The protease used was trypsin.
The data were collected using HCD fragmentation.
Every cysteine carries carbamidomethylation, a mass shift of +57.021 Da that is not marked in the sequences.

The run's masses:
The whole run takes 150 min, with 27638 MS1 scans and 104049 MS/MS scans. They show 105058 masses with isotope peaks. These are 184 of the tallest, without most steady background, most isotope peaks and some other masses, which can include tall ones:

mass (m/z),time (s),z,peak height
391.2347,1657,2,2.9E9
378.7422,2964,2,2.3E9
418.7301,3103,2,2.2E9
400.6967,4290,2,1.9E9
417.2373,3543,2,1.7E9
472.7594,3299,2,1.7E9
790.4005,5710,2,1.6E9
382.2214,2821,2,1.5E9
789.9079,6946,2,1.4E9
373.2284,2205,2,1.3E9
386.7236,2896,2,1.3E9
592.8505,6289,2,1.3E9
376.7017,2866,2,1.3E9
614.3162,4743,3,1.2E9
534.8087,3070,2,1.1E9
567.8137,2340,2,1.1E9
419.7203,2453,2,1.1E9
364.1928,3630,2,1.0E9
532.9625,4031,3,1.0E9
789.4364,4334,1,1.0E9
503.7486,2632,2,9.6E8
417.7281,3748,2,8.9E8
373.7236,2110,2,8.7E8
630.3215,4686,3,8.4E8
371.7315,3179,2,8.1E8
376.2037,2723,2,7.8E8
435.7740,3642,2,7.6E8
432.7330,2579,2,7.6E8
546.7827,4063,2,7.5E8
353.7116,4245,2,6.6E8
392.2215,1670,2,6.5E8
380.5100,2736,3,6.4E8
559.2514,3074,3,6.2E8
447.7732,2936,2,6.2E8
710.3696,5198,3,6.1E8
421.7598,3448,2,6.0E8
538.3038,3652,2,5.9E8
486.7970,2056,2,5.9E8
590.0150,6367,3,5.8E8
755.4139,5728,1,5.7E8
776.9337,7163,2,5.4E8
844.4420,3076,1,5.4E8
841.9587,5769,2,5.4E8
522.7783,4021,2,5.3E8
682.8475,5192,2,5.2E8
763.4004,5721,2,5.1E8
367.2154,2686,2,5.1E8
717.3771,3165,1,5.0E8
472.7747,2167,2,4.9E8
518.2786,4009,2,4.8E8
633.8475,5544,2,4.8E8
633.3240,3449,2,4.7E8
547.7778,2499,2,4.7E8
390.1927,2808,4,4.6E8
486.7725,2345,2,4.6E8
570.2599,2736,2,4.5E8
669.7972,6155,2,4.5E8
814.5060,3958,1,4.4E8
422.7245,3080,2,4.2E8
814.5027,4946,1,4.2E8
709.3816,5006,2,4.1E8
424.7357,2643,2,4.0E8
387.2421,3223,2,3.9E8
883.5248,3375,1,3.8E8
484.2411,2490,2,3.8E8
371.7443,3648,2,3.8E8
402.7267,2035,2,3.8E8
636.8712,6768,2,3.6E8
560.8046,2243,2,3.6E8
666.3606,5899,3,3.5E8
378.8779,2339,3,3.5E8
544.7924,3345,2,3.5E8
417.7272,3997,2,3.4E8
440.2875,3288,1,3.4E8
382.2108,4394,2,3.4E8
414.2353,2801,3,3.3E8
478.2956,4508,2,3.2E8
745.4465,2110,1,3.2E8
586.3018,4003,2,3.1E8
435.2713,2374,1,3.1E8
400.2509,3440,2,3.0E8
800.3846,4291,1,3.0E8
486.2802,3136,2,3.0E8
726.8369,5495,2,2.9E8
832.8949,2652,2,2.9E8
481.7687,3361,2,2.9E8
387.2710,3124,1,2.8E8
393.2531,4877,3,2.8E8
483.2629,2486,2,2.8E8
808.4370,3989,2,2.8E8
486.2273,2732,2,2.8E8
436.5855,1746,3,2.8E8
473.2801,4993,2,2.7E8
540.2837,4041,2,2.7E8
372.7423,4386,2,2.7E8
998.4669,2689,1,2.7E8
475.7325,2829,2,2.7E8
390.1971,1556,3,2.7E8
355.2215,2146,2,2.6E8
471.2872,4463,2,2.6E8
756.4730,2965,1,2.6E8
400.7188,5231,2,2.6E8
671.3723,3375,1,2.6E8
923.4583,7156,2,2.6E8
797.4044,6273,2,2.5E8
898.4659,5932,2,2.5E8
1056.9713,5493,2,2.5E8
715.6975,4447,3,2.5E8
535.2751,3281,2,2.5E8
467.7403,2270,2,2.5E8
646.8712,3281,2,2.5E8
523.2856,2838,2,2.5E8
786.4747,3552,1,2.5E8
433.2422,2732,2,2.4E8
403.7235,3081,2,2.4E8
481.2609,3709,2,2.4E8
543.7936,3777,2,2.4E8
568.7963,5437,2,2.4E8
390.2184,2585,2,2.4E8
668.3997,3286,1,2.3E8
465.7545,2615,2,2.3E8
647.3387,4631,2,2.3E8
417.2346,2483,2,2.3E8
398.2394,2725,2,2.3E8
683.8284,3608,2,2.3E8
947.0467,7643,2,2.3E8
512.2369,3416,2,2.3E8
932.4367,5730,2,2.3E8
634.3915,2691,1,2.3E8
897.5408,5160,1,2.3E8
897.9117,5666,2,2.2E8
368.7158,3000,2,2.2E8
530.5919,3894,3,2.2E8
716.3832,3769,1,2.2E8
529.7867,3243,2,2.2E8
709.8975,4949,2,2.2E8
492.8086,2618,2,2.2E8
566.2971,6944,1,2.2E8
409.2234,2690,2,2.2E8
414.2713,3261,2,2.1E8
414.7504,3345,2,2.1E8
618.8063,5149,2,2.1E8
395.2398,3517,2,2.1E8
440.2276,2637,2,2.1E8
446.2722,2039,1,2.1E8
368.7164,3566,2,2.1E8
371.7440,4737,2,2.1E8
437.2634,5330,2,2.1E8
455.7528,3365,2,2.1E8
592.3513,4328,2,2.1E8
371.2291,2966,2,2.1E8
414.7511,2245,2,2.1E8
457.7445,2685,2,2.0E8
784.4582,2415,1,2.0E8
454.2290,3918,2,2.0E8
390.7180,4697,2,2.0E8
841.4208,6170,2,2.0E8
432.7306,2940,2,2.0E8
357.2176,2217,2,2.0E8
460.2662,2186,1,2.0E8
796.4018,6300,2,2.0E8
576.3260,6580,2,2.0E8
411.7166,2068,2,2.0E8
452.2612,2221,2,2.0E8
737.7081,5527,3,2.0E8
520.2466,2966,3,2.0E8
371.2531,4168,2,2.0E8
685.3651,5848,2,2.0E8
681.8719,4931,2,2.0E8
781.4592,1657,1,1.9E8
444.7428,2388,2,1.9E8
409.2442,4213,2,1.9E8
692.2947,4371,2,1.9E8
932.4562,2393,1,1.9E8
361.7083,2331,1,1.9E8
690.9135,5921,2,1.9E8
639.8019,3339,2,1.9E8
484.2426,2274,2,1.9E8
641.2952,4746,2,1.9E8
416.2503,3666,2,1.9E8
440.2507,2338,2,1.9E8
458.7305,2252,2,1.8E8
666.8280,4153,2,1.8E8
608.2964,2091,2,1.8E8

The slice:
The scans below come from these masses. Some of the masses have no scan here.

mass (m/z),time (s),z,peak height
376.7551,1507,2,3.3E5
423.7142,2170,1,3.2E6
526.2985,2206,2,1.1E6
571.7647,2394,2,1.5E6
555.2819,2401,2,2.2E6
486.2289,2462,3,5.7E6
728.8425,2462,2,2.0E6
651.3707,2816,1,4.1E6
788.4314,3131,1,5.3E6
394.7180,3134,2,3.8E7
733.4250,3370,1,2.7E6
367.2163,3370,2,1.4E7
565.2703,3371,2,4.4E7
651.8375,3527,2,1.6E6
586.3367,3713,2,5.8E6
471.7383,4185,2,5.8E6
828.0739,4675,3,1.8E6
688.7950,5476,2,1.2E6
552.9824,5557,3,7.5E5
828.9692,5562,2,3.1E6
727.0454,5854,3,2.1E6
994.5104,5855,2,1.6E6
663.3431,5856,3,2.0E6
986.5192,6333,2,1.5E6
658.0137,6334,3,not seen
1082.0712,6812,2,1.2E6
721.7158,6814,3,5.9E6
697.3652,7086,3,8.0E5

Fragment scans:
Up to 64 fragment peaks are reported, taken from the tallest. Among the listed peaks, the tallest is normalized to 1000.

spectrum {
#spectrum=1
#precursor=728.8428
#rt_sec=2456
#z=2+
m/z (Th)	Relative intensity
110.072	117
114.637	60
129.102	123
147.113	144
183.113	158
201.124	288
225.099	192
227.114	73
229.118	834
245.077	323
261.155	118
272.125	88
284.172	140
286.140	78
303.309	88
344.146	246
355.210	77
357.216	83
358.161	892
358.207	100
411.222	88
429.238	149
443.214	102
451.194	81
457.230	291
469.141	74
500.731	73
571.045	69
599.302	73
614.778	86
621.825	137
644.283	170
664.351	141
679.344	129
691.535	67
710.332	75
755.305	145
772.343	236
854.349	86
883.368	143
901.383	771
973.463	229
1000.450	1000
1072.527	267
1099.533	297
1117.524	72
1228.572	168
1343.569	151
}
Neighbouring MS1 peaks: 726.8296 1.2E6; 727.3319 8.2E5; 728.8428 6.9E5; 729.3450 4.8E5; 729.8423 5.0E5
Proposed sequence: IDEVVEQCEAHK, 99%
Annotated peaks: imm. H = 110.07, y1-H2O = 129.10, y1 = 147.11, a2 = 201.12, b2 = 229.12, int. DE = 245.08, y2 = 284.17, int. DEV = 344.15, y3 = 355.21, b3 = 358.16, int. DEVV = 443.21, y7^2 = 451.19, b4 = 457.23, y8^2 = 500.73, y10^2 = 614.78, y5 = 644.28, y6-NH3 = 755.31, y6 = 772.34, y7-H2O = 883.37, y7 = 901.38, y8 = 1000.45, y9 = 1099.53, y10 = 1228.57

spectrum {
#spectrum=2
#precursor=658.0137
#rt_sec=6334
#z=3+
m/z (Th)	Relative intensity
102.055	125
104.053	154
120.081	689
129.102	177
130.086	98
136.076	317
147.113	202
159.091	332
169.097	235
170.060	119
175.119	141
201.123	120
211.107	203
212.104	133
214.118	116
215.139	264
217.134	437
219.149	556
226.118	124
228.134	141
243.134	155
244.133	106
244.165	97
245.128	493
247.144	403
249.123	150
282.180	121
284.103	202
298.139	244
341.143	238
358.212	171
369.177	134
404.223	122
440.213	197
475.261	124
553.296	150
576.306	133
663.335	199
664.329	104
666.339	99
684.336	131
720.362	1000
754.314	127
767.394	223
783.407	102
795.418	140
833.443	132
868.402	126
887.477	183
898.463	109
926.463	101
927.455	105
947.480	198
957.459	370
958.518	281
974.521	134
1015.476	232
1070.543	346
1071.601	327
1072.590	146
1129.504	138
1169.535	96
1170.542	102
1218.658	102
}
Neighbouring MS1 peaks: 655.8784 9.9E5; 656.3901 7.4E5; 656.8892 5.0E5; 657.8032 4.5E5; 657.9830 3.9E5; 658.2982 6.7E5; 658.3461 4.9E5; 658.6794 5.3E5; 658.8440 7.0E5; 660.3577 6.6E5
Proposed sequence: LEPNEVLMVNIGSTATGAR, 98%
Annotated peaks: imm. E = 102.06, imm. M = 104.05, y1 = 175.12, a2 = 215.14, b2 = 243.13, int. EPN = 341.14, y4 = 404.22, int. PNEV = 440.21, y5 = 475.26, int. PNEVL = 553.30, y6 = 576.31, y7 = 663.34, b6-H2O = 664.33, int. PNEVLM = 684.34, y8 = 720.36, b7 = 795.42, y9 = 833.44, a8 = 898.46, b8 = 926.46, y10 = 947.48

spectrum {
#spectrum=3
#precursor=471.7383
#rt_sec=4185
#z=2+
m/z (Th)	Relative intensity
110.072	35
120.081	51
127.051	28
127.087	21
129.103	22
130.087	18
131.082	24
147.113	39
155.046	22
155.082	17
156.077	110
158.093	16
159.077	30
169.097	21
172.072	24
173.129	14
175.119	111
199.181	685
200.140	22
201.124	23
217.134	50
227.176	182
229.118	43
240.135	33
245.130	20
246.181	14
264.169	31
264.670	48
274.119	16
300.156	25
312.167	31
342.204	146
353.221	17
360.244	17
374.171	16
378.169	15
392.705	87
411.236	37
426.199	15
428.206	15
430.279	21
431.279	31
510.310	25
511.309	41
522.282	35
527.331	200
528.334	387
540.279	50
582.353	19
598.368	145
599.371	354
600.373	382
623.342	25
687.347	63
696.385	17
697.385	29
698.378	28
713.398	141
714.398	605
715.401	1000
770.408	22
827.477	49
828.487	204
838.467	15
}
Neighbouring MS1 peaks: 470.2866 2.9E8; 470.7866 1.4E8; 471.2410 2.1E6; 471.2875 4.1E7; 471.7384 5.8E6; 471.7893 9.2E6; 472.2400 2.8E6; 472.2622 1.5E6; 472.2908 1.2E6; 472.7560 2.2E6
Proposed sequence: TGPFEVGVH, 85%
Annotated peaks: imm. H = 110.07, imm. F = 120.08, a2 = 131.08, y1 = 156.08, b2 = 159.08, y3 = 312.17, y7^2 = 392.71, y4 = 411.24, y5 = 540.28, y6 = 687.35

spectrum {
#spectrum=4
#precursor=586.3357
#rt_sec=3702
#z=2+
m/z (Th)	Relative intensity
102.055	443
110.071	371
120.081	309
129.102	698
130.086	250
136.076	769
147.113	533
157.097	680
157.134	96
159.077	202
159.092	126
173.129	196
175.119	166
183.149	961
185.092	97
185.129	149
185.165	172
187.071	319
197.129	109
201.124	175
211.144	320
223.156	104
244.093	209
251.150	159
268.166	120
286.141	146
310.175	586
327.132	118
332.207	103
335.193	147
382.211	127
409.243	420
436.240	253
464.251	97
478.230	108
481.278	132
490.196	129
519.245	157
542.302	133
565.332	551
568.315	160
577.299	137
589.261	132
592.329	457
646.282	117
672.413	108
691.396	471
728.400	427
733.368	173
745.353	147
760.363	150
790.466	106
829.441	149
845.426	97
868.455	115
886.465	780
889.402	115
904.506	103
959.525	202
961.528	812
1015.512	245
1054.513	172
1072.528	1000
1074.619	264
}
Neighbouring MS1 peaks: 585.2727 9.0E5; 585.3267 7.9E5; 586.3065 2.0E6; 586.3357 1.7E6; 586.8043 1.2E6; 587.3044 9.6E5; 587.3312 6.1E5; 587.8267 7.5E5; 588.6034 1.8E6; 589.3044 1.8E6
Proposed sequence: PLGNVVGVTSTK, 99%
Annotated peaks: y1-H2O = 129.10, y1-NH3 = 130.09, y1 = 147.11, a2 = 183.15, b2 = 211.14, b3 = 268.17, y3 = 335.19, b4 = 382.21, y4 = 436.24, b5-NH3 = 464.25, b5 = 481.28, y6 = 592.33, y7 = 691.40, y8 = 790.47, y9 = 904.51, y10 = 961.53, y11 = 1074.62

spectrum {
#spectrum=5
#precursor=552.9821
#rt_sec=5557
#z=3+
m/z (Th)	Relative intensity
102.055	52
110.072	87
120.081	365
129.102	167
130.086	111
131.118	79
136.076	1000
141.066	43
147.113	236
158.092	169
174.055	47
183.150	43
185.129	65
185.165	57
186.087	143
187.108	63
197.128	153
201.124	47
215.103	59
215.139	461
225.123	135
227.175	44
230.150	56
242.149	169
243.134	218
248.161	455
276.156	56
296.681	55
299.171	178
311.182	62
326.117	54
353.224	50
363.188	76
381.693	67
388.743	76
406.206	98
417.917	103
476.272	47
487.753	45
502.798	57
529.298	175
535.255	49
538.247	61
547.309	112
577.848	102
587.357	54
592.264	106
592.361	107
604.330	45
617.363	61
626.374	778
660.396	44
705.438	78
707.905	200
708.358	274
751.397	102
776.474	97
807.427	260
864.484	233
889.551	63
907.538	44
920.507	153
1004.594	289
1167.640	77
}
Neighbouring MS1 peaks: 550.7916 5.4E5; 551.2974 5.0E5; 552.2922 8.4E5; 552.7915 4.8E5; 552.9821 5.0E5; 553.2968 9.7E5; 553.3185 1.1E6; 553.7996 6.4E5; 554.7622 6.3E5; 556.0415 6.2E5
Proposed sequence: ELYPGRPLAIALDTK, 99%
Annotated peaks: a1 = 102.06, y1-H2O = 129.10, y1-NH3 = 130.09, imm. Y = 136.08, y1 = 147.11, int. LA = 185.13, a2 = 215.14, b2-H2O = 225.12, y2-H2O = 230.15, b2 = 243.13, y2 = 248.16, int. PGR = 311.18, y3 = 363.19, y12^3 = 417.92, y4 = 476.27, y5-H2O = 529.30, y5 = 547.31, y11^2 = 577.85, int. PGRPLA = 592.36, y12^2 = 626.37, y6 = 660.40, y13^2 = 707.91

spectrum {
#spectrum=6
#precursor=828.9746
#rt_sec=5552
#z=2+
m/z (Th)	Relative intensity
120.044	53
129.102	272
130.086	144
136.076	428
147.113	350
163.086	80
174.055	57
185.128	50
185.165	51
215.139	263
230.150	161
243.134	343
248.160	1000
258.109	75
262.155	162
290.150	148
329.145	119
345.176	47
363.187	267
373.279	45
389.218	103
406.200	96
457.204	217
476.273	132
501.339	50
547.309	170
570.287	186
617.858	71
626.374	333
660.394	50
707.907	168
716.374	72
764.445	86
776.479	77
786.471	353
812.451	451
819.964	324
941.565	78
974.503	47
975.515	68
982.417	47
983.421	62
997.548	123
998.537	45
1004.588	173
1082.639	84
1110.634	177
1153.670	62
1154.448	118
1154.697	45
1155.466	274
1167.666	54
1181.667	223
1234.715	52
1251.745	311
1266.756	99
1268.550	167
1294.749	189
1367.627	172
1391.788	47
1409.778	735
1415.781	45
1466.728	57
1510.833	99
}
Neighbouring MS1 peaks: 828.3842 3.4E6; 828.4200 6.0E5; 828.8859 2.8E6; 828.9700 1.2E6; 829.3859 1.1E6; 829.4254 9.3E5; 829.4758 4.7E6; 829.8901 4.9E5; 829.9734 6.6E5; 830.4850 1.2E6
Same neutral mass as scan 5, in a different charge state and at about the same time. Shared peaks include scan 5's y1, y2, y3, y4, y5, y6, y12^2 and y13^2.
Proposed sequence: ELYPGRPLAIALDTK, 99%
Annotated peaks: y1-H2O = 129.10, y1-NH3 = 130.09, imm. Y = 136.08, y1 = 147.11, int. LA = 185.13, a2 = 215.14, y2-H2O = 230.15, b2 = 243.13, y2 = 248.16, y3-H2O = 345.18, y3 = 363.19, b3 = 406.20, y4 = 476.27, y5 = 547.31, y12-NH3^2 = 617.86, y12^2 = 626.37, y6 = 660.39, y13^2 = 707.91, b6 = 716.37, y14^2 = 764.45, parent-H2O^2 = 819.96, y9 = 941.57, b9 = 997.55, a10 = 1082.64, b10 = 1110.63, a11 = 1153.67, y11 = 1154.70, b11 = 1181.67, y12-NH3 = 1234.72, y12 = 1251.75, a12 = 1266.76, b12 = 1294.75, b13 = 1409.78, b14 = 1510.83

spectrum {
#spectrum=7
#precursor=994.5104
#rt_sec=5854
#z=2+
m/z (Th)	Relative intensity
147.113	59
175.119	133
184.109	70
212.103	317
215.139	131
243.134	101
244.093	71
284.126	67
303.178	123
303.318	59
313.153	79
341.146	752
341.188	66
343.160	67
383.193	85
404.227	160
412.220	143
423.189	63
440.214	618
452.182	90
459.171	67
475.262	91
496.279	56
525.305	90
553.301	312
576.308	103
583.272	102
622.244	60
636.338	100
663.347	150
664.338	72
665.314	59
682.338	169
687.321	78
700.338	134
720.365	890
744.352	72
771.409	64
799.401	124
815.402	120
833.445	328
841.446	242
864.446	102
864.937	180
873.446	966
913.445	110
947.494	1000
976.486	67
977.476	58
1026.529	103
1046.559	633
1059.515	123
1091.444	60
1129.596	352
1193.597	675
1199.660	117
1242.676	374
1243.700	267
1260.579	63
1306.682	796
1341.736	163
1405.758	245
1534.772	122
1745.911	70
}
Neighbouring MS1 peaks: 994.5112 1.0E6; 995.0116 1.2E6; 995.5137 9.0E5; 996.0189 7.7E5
Against scan 2, the neutral mass is about 15.99 Da heavier. The peaks in common include scan 2's y1, y4, y5, y6, y7, y8, y9 and y10.
Proposed sequence: LEPNEVLM(ox)VNIGSTATGAR, 99%
Annotated peaks: y1 = 175.12, int. PN-CO = 184.11, int. PN = 212.10, a2 = 215.14, b2 = 243.13, int. NE = 244.09, y3 = 303.18, int. EPN = 341.15, int. NEV = 343.16, y4 = 404.23, int. PNEV = 440.21, y5 = 475.26, int. PNEVL = 553.30, y6 = 576.31, b5 = 583.27, y7 = 663.35, b6-H2O = 664.34, b6-NH3 = 665.31, b6 = 682.34, int. PNEVLM(ox) = 700.34, y8 = 720.37, y9 = 833.45, y17-CH4SO^2 = 841.45, y17-H2O^2 = 864.45, y17-NH3^2 = 864.94, y17^2 = 873.45, y10 = 947.49, y11 = 1046.56, y12-CH4SO = 1129.60, y12 = 1193.60, y13-CH4SO = 1242.68, y13 = 1306.68, y14 = 1405.76, y15 = 1534.77, y17 = 1745.91

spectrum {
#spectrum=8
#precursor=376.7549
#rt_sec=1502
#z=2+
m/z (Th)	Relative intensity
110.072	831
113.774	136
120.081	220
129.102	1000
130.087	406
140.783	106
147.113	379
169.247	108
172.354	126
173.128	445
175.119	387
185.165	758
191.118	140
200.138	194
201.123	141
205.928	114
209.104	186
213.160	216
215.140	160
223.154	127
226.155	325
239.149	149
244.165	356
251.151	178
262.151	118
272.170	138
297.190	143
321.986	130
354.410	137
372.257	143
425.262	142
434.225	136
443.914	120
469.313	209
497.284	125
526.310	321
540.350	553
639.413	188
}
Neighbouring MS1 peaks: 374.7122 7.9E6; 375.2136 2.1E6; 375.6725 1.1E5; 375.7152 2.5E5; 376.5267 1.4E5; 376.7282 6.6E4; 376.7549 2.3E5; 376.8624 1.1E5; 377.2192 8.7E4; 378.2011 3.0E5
Proposed sequence: LVAPKPK, 99%
Annotated peaks: y1-H2O = 129.10, y1-NH3 = 130.09, y1 = 147.11, a2 = 185.17, b2 = 213.16, y2-H2O = 226.16, y2 = 244.17, int. APK = 297.19, y3 = 372.26, y4 = 469.31, y5 = 540.35, y6 = 639.41

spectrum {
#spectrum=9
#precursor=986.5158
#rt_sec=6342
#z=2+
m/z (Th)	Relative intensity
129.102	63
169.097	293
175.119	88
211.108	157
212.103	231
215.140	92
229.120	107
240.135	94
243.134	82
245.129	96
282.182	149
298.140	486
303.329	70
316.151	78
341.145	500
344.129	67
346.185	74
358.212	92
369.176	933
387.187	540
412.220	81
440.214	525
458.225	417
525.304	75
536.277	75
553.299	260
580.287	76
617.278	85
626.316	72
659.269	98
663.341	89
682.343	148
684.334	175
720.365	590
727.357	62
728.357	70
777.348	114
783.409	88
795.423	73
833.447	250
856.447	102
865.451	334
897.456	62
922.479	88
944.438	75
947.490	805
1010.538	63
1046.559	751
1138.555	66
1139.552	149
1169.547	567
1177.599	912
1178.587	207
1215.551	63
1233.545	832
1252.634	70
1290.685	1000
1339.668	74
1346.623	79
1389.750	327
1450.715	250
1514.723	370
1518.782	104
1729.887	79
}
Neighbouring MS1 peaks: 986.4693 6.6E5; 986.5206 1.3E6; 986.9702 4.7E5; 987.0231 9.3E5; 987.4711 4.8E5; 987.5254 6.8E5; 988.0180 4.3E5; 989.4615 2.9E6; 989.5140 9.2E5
The same neutral mass as scan 2, in a different charge state and at about the same time. The peaks in common include that scan's b2, b7, y1, y7, y8, y9 and y10.
Proposed sequence: LEPNEVLMVNIGSTATGAR, 99%
Annotated peaks: y1 = 175.12, a2 = 215.14, b2 = 243.13, int. EPN = 341.15, int. PNEV = 440.21, int. PNEVL = 553.30, y7 = 663.34, b6 = 682.34, int. PNEVLM = 684.33, y8 = 720.37, b7 = 795.42, y9 = 833.45, y17-H2O^2 = 856.45, y17^2 = 865.45, y10 = 947.49, y11 = 1046.56, y12 = 1177.60, y13 = 1290.69, y14 = 1389.75, y15 = 1518.78, y17 = 1729.89

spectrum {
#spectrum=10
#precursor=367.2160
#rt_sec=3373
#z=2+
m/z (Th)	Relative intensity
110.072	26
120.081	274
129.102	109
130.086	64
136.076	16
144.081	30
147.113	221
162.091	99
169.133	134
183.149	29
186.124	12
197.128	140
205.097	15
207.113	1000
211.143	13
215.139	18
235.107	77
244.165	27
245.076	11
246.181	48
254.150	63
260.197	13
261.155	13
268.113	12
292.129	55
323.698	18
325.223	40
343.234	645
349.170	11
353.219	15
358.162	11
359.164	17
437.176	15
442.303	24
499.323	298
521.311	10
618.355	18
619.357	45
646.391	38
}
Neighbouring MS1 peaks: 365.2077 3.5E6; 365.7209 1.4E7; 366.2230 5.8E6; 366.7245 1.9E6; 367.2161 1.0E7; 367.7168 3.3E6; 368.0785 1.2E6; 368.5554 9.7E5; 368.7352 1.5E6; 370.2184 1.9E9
Proposed sequence: SFGVPVK, 99%
Annotated peaks: imm. F = 120.08, y1-H2O = 129.10, y1-NH3 = 130.09, y1 = 147.11, int. VP-CO = 169.13, int. VP = 197.13, int. FG = 205.10, a2 = 207.11, b2 = 235.11, y2 = 246.18, int. GVP = 254.15, b3 = 292.13, y6^2 = 323.70, y3-H2O = 325.22, y3 = 343.23, int. GVPV = 353.22, y4 = 442.30, y5 = 499.32, y6 = 646.39

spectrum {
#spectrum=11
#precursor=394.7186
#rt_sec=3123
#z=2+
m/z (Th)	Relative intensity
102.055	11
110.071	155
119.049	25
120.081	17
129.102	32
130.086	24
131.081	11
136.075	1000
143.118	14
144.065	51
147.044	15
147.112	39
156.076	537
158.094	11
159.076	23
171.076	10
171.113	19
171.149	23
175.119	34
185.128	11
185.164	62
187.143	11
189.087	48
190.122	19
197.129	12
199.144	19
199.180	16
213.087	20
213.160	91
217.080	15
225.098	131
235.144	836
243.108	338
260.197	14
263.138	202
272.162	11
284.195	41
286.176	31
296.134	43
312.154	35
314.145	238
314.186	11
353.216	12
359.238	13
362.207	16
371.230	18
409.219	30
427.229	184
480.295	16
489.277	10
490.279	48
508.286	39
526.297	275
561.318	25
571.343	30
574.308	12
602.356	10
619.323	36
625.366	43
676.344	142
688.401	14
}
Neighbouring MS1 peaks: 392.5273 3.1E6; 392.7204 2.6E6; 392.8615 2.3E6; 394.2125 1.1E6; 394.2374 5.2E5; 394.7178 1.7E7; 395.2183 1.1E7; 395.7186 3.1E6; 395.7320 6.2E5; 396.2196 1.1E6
Proposed sequence: YVVLASH, 99%
Annotated peaks: imm. H = 110.07, int. AS-CO = 131.08, imm. Y = 136.08, y1 = 156.08, int. AS = 159.08, int. VV-CO = 171.15, int. LA = 185.13, int. VL-CO = 185.16, int. VV = 199.14, int. VL = 213.16, y2-H2O = 225.10, a2 = 235.14, y2 = 243.11, b2 = 263.14, int. LAS = 272.16, int. VLA = 284.20, y3-H2O = 296.13, y3 = 314.15, b3 = 362.21, int. VLAS = 371.23, y4-H2O = 409.22, y4 = 427.23, y5-H2O = 508.29, y5 = 526.30, y6 = 625.37

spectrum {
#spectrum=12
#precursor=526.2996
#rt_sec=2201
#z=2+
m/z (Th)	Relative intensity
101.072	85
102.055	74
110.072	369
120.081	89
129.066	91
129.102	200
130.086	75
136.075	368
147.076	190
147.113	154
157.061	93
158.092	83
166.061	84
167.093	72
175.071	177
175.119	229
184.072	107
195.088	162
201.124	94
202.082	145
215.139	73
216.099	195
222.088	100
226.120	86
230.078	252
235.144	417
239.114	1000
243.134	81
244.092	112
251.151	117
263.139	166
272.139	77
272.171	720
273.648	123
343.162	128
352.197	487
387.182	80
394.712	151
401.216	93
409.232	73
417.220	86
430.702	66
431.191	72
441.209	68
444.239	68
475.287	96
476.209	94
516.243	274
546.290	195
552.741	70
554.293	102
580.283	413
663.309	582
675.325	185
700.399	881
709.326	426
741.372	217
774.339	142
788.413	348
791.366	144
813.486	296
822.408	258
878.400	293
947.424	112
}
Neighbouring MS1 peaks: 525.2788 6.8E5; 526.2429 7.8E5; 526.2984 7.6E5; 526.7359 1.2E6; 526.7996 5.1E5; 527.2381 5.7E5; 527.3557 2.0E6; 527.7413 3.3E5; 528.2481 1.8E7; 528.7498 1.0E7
Proposed sequence: THIPQTNLK, 98%
Annotated peaks: imm. Q = 101.07, imm. H = 110.07, y1-H2O = 129.10, y1-NH3 = 130.09, y1 = 147.11, b2 = 239.11, b3 = 352.20, int. PQTN = 441.21, b8-H2O^2 = 444.24, y4 = 475.29, int. PQTNL = 554.29, y6 = 700.40, y7 = 813.49
Apparently also in the isolation window: SSSQFDEPR/2 at m/z 526.74, with b2 = 175.07, y1 = 175.12, y2 = 272.17, y3 = 401.22, y4 = 516.24, y5 = 663.31, y6 = 791.37, y7 = 878.40

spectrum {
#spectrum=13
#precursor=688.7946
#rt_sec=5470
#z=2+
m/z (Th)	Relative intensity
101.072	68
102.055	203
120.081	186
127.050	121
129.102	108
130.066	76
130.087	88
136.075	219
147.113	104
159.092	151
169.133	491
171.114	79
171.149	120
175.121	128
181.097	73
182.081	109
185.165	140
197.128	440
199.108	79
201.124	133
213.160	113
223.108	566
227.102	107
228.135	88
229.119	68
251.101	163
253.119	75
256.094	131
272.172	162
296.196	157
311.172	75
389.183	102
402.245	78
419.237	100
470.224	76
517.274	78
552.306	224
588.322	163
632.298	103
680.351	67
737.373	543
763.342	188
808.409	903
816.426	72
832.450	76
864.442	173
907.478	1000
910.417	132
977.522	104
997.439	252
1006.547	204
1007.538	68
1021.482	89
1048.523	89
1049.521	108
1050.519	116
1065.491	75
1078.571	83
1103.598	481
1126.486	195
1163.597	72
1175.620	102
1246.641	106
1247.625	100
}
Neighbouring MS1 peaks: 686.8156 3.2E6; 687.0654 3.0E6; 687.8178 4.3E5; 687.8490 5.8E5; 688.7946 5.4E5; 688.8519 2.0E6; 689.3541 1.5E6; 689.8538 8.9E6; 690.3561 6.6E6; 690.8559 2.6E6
Proposed sequence: SYESFMDDLNR, 99%
Annotated peaks: imm. E = 102.06, imm. F = 120.08, imm. Y = 136.08, y1 = 175.12, a2 = 223.11, b2 = 251.10, y3 = 402.25, y4 = 517.27, y5 = 632.30, y6 = 763.34, y7 = 910.42, y8 = 997.44, y9 = 1126.49

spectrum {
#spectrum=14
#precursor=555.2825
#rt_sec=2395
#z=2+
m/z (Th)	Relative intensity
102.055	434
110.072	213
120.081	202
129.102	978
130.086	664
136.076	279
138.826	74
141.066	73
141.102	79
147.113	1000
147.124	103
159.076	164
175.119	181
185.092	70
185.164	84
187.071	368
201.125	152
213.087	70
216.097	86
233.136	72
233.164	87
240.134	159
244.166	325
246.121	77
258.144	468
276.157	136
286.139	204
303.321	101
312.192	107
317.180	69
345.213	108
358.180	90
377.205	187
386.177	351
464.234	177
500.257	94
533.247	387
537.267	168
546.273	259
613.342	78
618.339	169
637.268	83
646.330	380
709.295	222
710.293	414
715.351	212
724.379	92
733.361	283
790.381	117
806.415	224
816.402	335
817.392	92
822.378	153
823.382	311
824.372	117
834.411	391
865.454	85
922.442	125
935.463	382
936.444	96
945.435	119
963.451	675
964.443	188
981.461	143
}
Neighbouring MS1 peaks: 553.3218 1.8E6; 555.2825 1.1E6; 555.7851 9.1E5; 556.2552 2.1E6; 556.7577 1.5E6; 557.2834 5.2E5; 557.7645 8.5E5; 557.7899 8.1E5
Proposed sequence: RNDFLSTEK, 99%
Annotated peaks: imm. E = 102.06, imm. F = 120.08, y1-H2O = 129.10, y1-NH3 = 130.09, y1 = 147.11, int. LS = 201.13, y2-H2O = 258.14, y2 = 276.16, a3 = 358.18, y3 = 377.21, b3 = 386.18, y4 = 464.23, b4 = 533.25, parent-H2O^2 = 546.27, a5 = 618.34, b5 = 646.33, b6-H2O = 715.35, b6 = 733.36, a7 = 806.42, b7-H2O = 816.40, b7 = 834.41, a8 = 935.46, b8-H2O = 945.44, b8 = 963.45

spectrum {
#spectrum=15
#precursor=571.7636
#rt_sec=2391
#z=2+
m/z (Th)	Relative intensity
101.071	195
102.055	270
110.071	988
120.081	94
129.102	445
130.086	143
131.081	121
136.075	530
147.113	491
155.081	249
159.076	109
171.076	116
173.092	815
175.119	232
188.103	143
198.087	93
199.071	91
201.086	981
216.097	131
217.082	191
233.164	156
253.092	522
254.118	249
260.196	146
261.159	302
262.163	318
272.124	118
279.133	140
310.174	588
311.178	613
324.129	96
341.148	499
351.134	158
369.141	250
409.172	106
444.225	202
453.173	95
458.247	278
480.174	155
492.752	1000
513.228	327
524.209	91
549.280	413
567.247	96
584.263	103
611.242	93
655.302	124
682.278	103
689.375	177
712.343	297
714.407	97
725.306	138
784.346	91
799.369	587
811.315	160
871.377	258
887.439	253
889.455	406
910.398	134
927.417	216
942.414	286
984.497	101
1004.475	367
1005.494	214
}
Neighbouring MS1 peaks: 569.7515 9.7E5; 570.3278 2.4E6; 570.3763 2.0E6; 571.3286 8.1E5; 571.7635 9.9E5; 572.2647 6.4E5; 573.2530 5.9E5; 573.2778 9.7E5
Proposed sequence: NTQSYGGRPY, 90%
Annotated peaks: imm. Q = 101.07, imm. Y = 136.08, a2 = 188.10, b2-H2O = 198.09, b2-NH3 = 199.07, b2 = 216.10, y2 = 279.13, y5 = 549.28, y6 = 712.34, y7 = 799.37, y8-NH3 = 910.40, y8 = 927.42

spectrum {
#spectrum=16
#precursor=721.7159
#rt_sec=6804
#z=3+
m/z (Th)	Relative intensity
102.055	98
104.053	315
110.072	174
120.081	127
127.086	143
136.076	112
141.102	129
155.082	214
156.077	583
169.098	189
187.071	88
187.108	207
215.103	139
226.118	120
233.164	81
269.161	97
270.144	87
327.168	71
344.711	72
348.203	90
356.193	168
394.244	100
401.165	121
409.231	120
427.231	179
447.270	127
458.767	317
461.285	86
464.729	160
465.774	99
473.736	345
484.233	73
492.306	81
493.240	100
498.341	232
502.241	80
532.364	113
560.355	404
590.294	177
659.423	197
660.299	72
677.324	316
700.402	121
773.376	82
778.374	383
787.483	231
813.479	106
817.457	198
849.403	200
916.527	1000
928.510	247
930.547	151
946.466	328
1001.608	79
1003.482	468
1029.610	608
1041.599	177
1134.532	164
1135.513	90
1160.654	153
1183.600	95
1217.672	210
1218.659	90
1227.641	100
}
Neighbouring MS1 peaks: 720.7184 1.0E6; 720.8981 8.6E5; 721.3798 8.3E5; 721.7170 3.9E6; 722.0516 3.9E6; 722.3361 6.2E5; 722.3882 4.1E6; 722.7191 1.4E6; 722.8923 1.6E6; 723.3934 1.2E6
Proposed sequence: VPIHIVQELMGPATSYASIH, 99%
Annotated peaks: imm. E = 102.06, imm. M = 104.05, imm. H = 110.07, int. GP-CO = 127.09, imm. Y = 136.08, int. PA-CO = 141.10, int. GP = 155.08, y1 = 156.08, int. PA = 169.10, int. GPA = 226.12, y2 = 269.16, int. PAT = 270.14, int. GPAT = 327.17, int. PIH = 348.20, y3 = 356.19, b7^2 = 394.24, y4 = 427.23, b4 = 447.27, b8^2 = 458.77, int. PIHI = 461.29, y9-H2O^2 = 464.73, y9^2 = 473.74, y10-H2O^2 = 493.24, y10^2 = 502.24, a5 = 532.36, b5 = 560.36, y5 = 590.29, b6 = 659.42, y6 = 677.32, y7 = 778.37, b7 = 787.48, y8 = 849.40, b8 = 916.53, y9 = 946.47, a9 = 1001.61, y10 = 1003.48, b9 = 1029.61, y11 = 1134.53, b10 = 1160.65, b11 = 1217.67

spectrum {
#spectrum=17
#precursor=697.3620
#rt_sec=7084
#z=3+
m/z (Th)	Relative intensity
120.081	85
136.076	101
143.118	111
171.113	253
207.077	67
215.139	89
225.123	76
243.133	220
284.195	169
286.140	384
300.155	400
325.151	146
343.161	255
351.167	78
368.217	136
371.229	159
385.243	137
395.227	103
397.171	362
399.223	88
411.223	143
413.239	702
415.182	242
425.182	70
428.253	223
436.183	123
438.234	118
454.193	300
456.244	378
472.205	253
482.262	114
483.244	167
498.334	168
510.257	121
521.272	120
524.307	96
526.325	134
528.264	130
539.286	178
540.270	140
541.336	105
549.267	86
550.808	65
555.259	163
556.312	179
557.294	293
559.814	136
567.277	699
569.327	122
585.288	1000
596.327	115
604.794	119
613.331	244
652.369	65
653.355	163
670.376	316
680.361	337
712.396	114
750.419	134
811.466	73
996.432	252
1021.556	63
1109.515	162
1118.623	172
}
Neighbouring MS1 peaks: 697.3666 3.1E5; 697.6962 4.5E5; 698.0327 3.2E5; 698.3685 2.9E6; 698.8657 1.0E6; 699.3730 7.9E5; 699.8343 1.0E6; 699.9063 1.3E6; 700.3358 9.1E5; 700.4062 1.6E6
Proposed sequence: TPEDDPPPFIVAVVGPPGTGK, 90%
Annotated peaks: imm. F = 120.08, a2 = 171.11, a3 = 300.16, y6-NH3 = 539.29, y6 = 556.31, y7 = 613.33, y8 = 712.40, y9 = 811.47, b9 = 996.43, b10 = 1109.52

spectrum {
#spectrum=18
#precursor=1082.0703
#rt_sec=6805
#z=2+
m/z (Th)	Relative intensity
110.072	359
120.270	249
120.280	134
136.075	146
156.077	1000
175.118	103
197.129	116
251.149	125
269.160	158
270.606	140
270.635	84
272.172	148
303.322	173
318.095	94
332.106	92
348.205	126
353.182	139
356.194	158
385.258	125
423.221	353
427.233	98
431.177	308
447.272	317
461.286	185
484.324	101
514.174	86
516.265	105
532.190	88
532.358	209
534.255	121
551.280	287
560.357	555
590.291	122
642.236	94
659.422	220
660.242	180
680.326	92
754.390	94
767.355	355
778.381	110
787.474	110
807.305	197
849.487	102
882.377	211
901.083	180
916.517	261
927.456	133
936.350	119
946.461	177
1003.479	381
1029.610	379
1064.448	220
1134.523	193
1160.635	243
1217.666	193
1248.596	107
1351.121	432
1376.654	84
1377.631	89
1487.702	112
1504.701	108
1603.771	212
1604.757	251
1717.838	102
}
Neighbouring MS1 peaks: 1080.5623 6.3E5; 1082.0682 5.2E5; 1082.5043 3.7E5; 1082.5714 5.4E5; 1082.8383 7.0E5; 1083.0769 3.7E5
Same neutral mass as scan 16, in a different charge state and at about the same time. Recurring here: that scan's y2, y3, y4, y5, y7, y9, y10 and y11.
Proposed sequence: VPIHIVQELMGPATSYASIH, 99%
Annotated peaks: imm. H = 110.07, imm. Y = 136.08, y1 = 156.08, b2 = 197.13, y2-H2O = 251.15, y2 = 269.16, int. PIH = 348.21, y3 = 356.19, y4 = 427.23, b4 = 447.27, int. PIHI = 461.29, a5 = 532.36, b5 = 560.36, y5 = 590.29, b6 = 659.42, y7 = 778.38, b7 = 787.47, b8 = 916.52, y17^2 = 927.46, y9 = 946.46, y10 = 1003.48, b9 = 1029.61, y11 = 1134.52, b10 = 1160.64, b11 = 1217.67, y13 = 1376.65, y14-NH3 = 1487.70, y14 = 1504.70, y15 = 1603.77

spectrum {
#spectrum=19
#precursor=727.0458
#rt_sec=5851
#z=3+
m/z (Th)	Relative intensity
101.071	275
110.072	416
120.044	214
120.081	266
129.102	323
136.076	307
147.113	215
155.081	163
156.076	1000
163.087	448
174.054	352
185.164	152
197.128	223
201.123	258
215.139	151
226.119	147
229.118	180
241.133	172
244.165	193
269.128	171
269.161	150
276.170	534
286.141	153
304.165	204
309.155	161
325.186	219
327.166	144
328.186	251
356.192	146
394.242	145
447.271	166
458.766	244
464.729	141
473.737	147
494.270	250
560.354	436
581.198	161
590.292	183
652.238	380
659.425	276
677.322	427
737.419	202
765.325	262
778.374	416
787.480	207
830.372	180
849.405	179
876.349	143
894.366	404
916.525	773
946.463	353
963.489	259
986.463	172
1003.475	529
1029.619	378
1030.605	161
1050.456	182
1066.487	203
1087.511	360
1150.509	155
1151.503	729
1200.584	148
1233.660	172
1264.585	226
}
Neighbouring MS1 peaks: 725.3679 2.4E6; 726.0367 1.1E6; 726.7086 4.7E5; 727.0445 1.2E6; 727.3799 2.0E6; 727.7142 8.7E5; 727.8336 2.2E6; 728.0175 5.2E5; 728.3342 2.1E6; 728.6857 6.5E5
Against scan 18, this peptide measures about 15.99 Da heavier. The peaks in common include that scan's b9, y1, y2, y3, y5, y7, y9 and y10. Moved by the same mass: that scan's b11 to 1233.66, y11 to 1150.51.
Proposed sequence: VPIHIVQELM(ox)GPATSYASIH, 99%
Annotated peaks: imm. Q = 101.07, imm. H = 110.07, imm. Y = 136.08, int. GP = 155.08, y1 = 156.08, b2 = 197.13, int. SI = 201.12, int. GPA = 226.12, y2 = 269.16, int. GPAT = 327.17, y3 = 356.19, b7^2 = 394.24, b4 = 447.27, b8^2 = 458.77, y9-H2O^2 = 464.73, y9^2 = 473.74, b5 = 560.35, y5 = 590.29, b6 = 659.43, y6 = 677.32, y7 = 778.37, b7 = 787.48, y8 = 849.41, b8 = 916.53, y9 = 946.46, y10 = 1003.48, b9 = 1029.62, y11 = 1150.51, b11 = 1233.66

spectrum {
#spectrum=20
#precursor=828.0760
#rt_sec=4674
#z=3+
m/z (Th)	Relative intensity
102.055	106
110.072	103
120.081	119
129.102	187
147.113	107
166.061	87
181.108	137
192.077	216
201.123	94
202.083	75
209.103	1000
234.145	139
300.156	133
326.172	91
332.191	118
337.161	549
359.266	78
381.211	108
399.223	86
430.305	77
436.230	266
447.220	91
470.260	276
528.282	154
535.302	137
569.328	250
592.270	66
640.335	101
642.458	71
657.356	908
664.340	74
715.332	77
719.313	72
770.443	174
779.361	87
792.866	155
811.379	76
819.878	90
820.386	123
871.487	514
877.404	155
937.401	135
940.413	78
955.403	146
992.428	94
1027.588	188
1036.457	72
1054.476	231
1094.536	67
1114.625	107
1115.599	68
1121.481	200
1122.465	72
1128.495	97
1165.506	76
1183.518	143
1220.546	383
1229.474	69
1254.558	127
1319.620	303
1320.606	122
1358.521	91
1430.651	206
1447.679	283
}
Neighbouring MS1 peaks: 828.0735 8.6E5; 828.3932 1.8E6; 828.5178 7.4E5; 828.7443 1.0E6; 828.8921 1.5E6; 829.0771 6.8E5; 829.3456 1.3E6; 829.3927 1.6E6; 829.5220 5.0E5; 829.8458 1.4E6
Proposed sequence: EESINHSSAVEANSGVTLPLDANK, 99%
Annotated peaks: a1 = 102.06, imm. H = 110.07, y1-H2O = 129.10, y1 = 147.11, int. AVE = 300.16, int. PLD = 326.17, y3 = 332.19, y4 = 447.22, b11^2 = 592.27, y6-NH3 = 640.34, y6 = 657.36, b14-H2O^2 = 719.31, y7 = 770.44, y8 = 871.49, b9-H2O = 937.40, b9 = 955.40, y10 = 1027.59, b10-H2O = 1036.46, b10 = 1054.48, y11 = 1114.63, b11-H2O = 1165.51, b11 = 1183.52, b12 = 1254.56
Apparently also in the isolation window: AHQVVEDGYEFFSK/2 at m/z 828.39, with b2 = 209.10, y2 = 234.15, b3 = 337.16, y3 = 381.21, b4 = 436.23, y4 = 528.28, b5 = 535.30, b6 = 664.34, y6 = 820.39, y7 = 877.40, y8 = 992.43, y9 = 1121.48, b10 = 1128.50, y10 = 1220.55, y11 = 1319.62, y12 = 1447.68

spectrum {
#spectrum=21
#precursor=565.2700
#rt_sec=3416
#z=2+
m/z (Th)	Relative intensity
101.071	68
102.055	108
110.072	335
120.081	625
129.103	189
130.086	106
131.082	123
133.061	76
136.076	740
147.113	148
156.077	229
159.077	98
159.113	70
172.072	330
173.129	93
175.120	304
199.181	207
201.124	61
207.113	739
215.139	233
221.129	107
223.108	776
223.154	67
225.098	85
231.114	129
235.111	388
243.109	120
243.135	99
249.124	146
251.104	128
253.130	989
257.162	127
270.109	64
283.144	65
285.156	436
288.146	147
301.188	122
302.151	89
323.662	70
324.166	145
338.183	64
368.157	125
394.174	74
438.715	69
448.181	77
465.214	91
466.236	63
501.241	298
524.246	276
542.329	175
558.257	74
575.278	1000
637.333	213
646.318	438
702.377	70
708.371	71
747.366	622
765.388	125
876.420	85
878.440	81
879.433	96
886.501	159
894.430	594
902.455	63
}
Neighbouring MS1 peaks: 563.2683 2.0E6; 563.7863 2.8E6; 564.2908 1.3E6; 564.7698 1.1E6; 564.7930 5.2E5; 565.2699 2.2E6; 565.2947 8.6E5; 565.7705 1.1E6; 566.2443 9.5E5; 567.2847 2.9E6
Proposed sequence: SYNGAIGVDPH, 98%
Annotated peaks: imm. H = 110.07, imm. Y = 136.08, y1 = 156.08, a2 = 223.11, int. NGA = 243.11, b2 = 251.10, y2 = 253.13, y3 = 368.16, y5 = 524.25, y6 = 637.33, y7 = 708.37, y8 = 765.39, y9 = 879.43

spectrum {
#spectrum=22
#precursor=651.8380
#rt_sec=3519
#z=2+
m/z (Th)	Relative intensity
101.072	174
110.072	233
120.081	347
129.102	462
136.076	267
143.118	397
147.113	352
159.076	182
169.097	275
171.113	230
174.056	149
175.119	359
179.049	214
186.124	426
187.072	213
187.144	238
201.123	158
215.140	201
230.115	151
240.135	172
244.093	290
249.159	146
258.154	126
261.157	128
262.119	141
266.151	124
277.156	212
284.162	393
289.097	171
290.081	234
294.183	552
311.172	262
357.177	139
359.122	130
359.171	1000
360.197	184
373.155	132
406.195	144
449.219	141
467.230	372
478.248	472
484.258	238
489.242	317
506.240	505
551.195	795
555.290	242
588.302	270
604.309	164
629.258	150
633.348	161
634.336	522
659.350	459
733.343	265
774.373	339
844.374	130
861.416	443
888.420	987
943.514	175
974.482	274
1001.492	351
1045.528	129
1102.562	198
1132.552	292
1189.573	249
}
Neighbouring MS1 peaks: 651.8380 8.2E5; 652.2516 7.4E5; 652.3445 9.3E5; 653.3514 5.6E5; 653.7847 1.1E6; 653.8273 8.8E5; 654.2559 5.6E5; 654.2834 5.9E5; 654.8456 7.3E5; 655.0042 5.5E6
Proposed sequence: AVSALQESDNLR, 99%
Annotated peaks: imm. Q = 101.07, a2 = 143.12, b2 = 171.11, y1 = 175.12, b3-H2O = 240.14, b4-H2O = 311.17, y5 = 604.31, y6 = 733.34, y7-NH3 = 844.37, y7 = 861.42, y8 = 974.48, y9 = 1045.53, y10 = 1132.55

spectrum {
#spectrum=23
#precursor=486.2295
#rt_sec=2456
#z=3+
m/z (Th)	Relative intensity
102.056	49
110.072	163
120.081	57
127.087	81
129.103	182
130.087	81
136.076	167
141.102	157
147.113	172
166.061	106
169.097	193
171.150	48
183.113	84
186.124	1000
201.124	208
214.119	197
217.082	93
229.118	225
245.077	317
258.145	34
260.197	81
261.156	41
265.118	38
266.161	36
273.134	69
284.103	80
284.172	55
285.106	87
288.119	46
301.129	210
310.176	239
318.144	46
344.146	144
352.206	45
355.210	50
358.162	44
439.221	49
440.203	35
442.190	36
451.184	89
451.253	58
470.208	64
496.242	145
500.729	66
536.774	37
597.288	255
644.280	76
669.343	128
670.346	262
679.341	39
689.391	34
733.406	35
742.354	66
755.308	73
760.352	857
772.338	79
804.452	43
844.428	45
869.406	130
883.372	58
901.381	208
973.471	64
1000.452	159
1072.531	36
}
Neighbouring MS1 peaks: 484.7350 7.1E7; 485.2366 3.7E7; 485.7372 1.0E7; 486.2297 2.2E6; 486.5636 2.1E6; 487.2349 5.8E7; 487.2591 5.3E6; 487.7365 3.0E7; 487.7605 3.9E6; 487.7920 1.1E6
Same neutral mass as scan 1, at another charge and at about the same time. Recurring here: that scan's y1, y2, y3, y5, y6, y7, y8 and y8^2.
Proposed sequence: IDEVVEQCEAHK, 99%
Annotated peaks: imm. E = 102.06, imm. H = 110.07, y1-H2O = 129.10, y1-NH3 = 130.09, y1 = 147.11, a2 = 201.12, b2 = 229.12, y2-H2O = 266.16, y2 = 284.17, int. DEV = 344.15, y3 = 355.21, b3 = 358.16, b4-H2O = 439.22, y7-H2O^2 = 442.19, y8^2 = 500.73, y5 = 644.28, y6-NH3 = 755.31, y6 = 772.34, y7-H2O = 883.37, y7 = 901.38, y8 = 1000.45

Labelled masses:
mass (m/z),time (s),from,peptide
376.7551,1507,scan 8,LVAPKPK
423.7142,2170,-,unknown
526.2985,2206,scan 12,THIPQTNLK
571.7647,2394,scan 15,NTQSYGGRPY
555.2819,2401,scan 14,RNDFLSTEK
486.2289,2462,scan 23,IDEVVEQCEAHK
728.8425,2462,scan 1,IDEVVEQCEAHK
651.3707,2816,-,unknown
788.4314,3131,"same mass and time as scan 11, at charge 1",YVVLASH
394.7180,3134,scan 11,YVVLASH
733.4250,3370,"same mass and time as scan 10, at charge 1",SFGVPVK
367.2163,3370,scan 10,SFGVPVK
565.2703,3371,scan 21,SYNGAIGVDPH
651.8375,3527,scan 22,AVSALQESDNLR
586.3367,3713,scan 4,PLGNVVGVTSTK
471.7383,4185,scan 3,TGPFEVGVH
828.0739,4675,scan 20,EESINHSSAVEANSGVTLPLDANK
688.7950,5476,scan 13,SYESFMDDLNR
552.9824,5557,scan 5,ELYPGRPLAIALDTK
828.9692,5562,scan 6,ELYPGRPLAIALDTK
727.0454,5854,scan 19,VPIHIVQELM(ox)GPATSYASIH
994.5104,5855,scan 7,LEPNEVLM(ox)VNIGSTATGAR
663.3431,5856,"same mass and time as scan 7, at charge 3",LEPNEVLM(ox)VNIGSTATGAR
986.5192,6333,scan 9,LEPNEVLMVNIGSTATGAR
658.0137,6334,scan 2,LEPNEVLMVNIGSTATGAR
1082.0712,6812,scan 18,VPIHIVQELMGPATSYASIH
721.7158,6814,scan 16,VPIHIVQELMGPATSYASIH
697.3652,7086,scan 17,TPEDDPPPFIVAVVGPPGTGK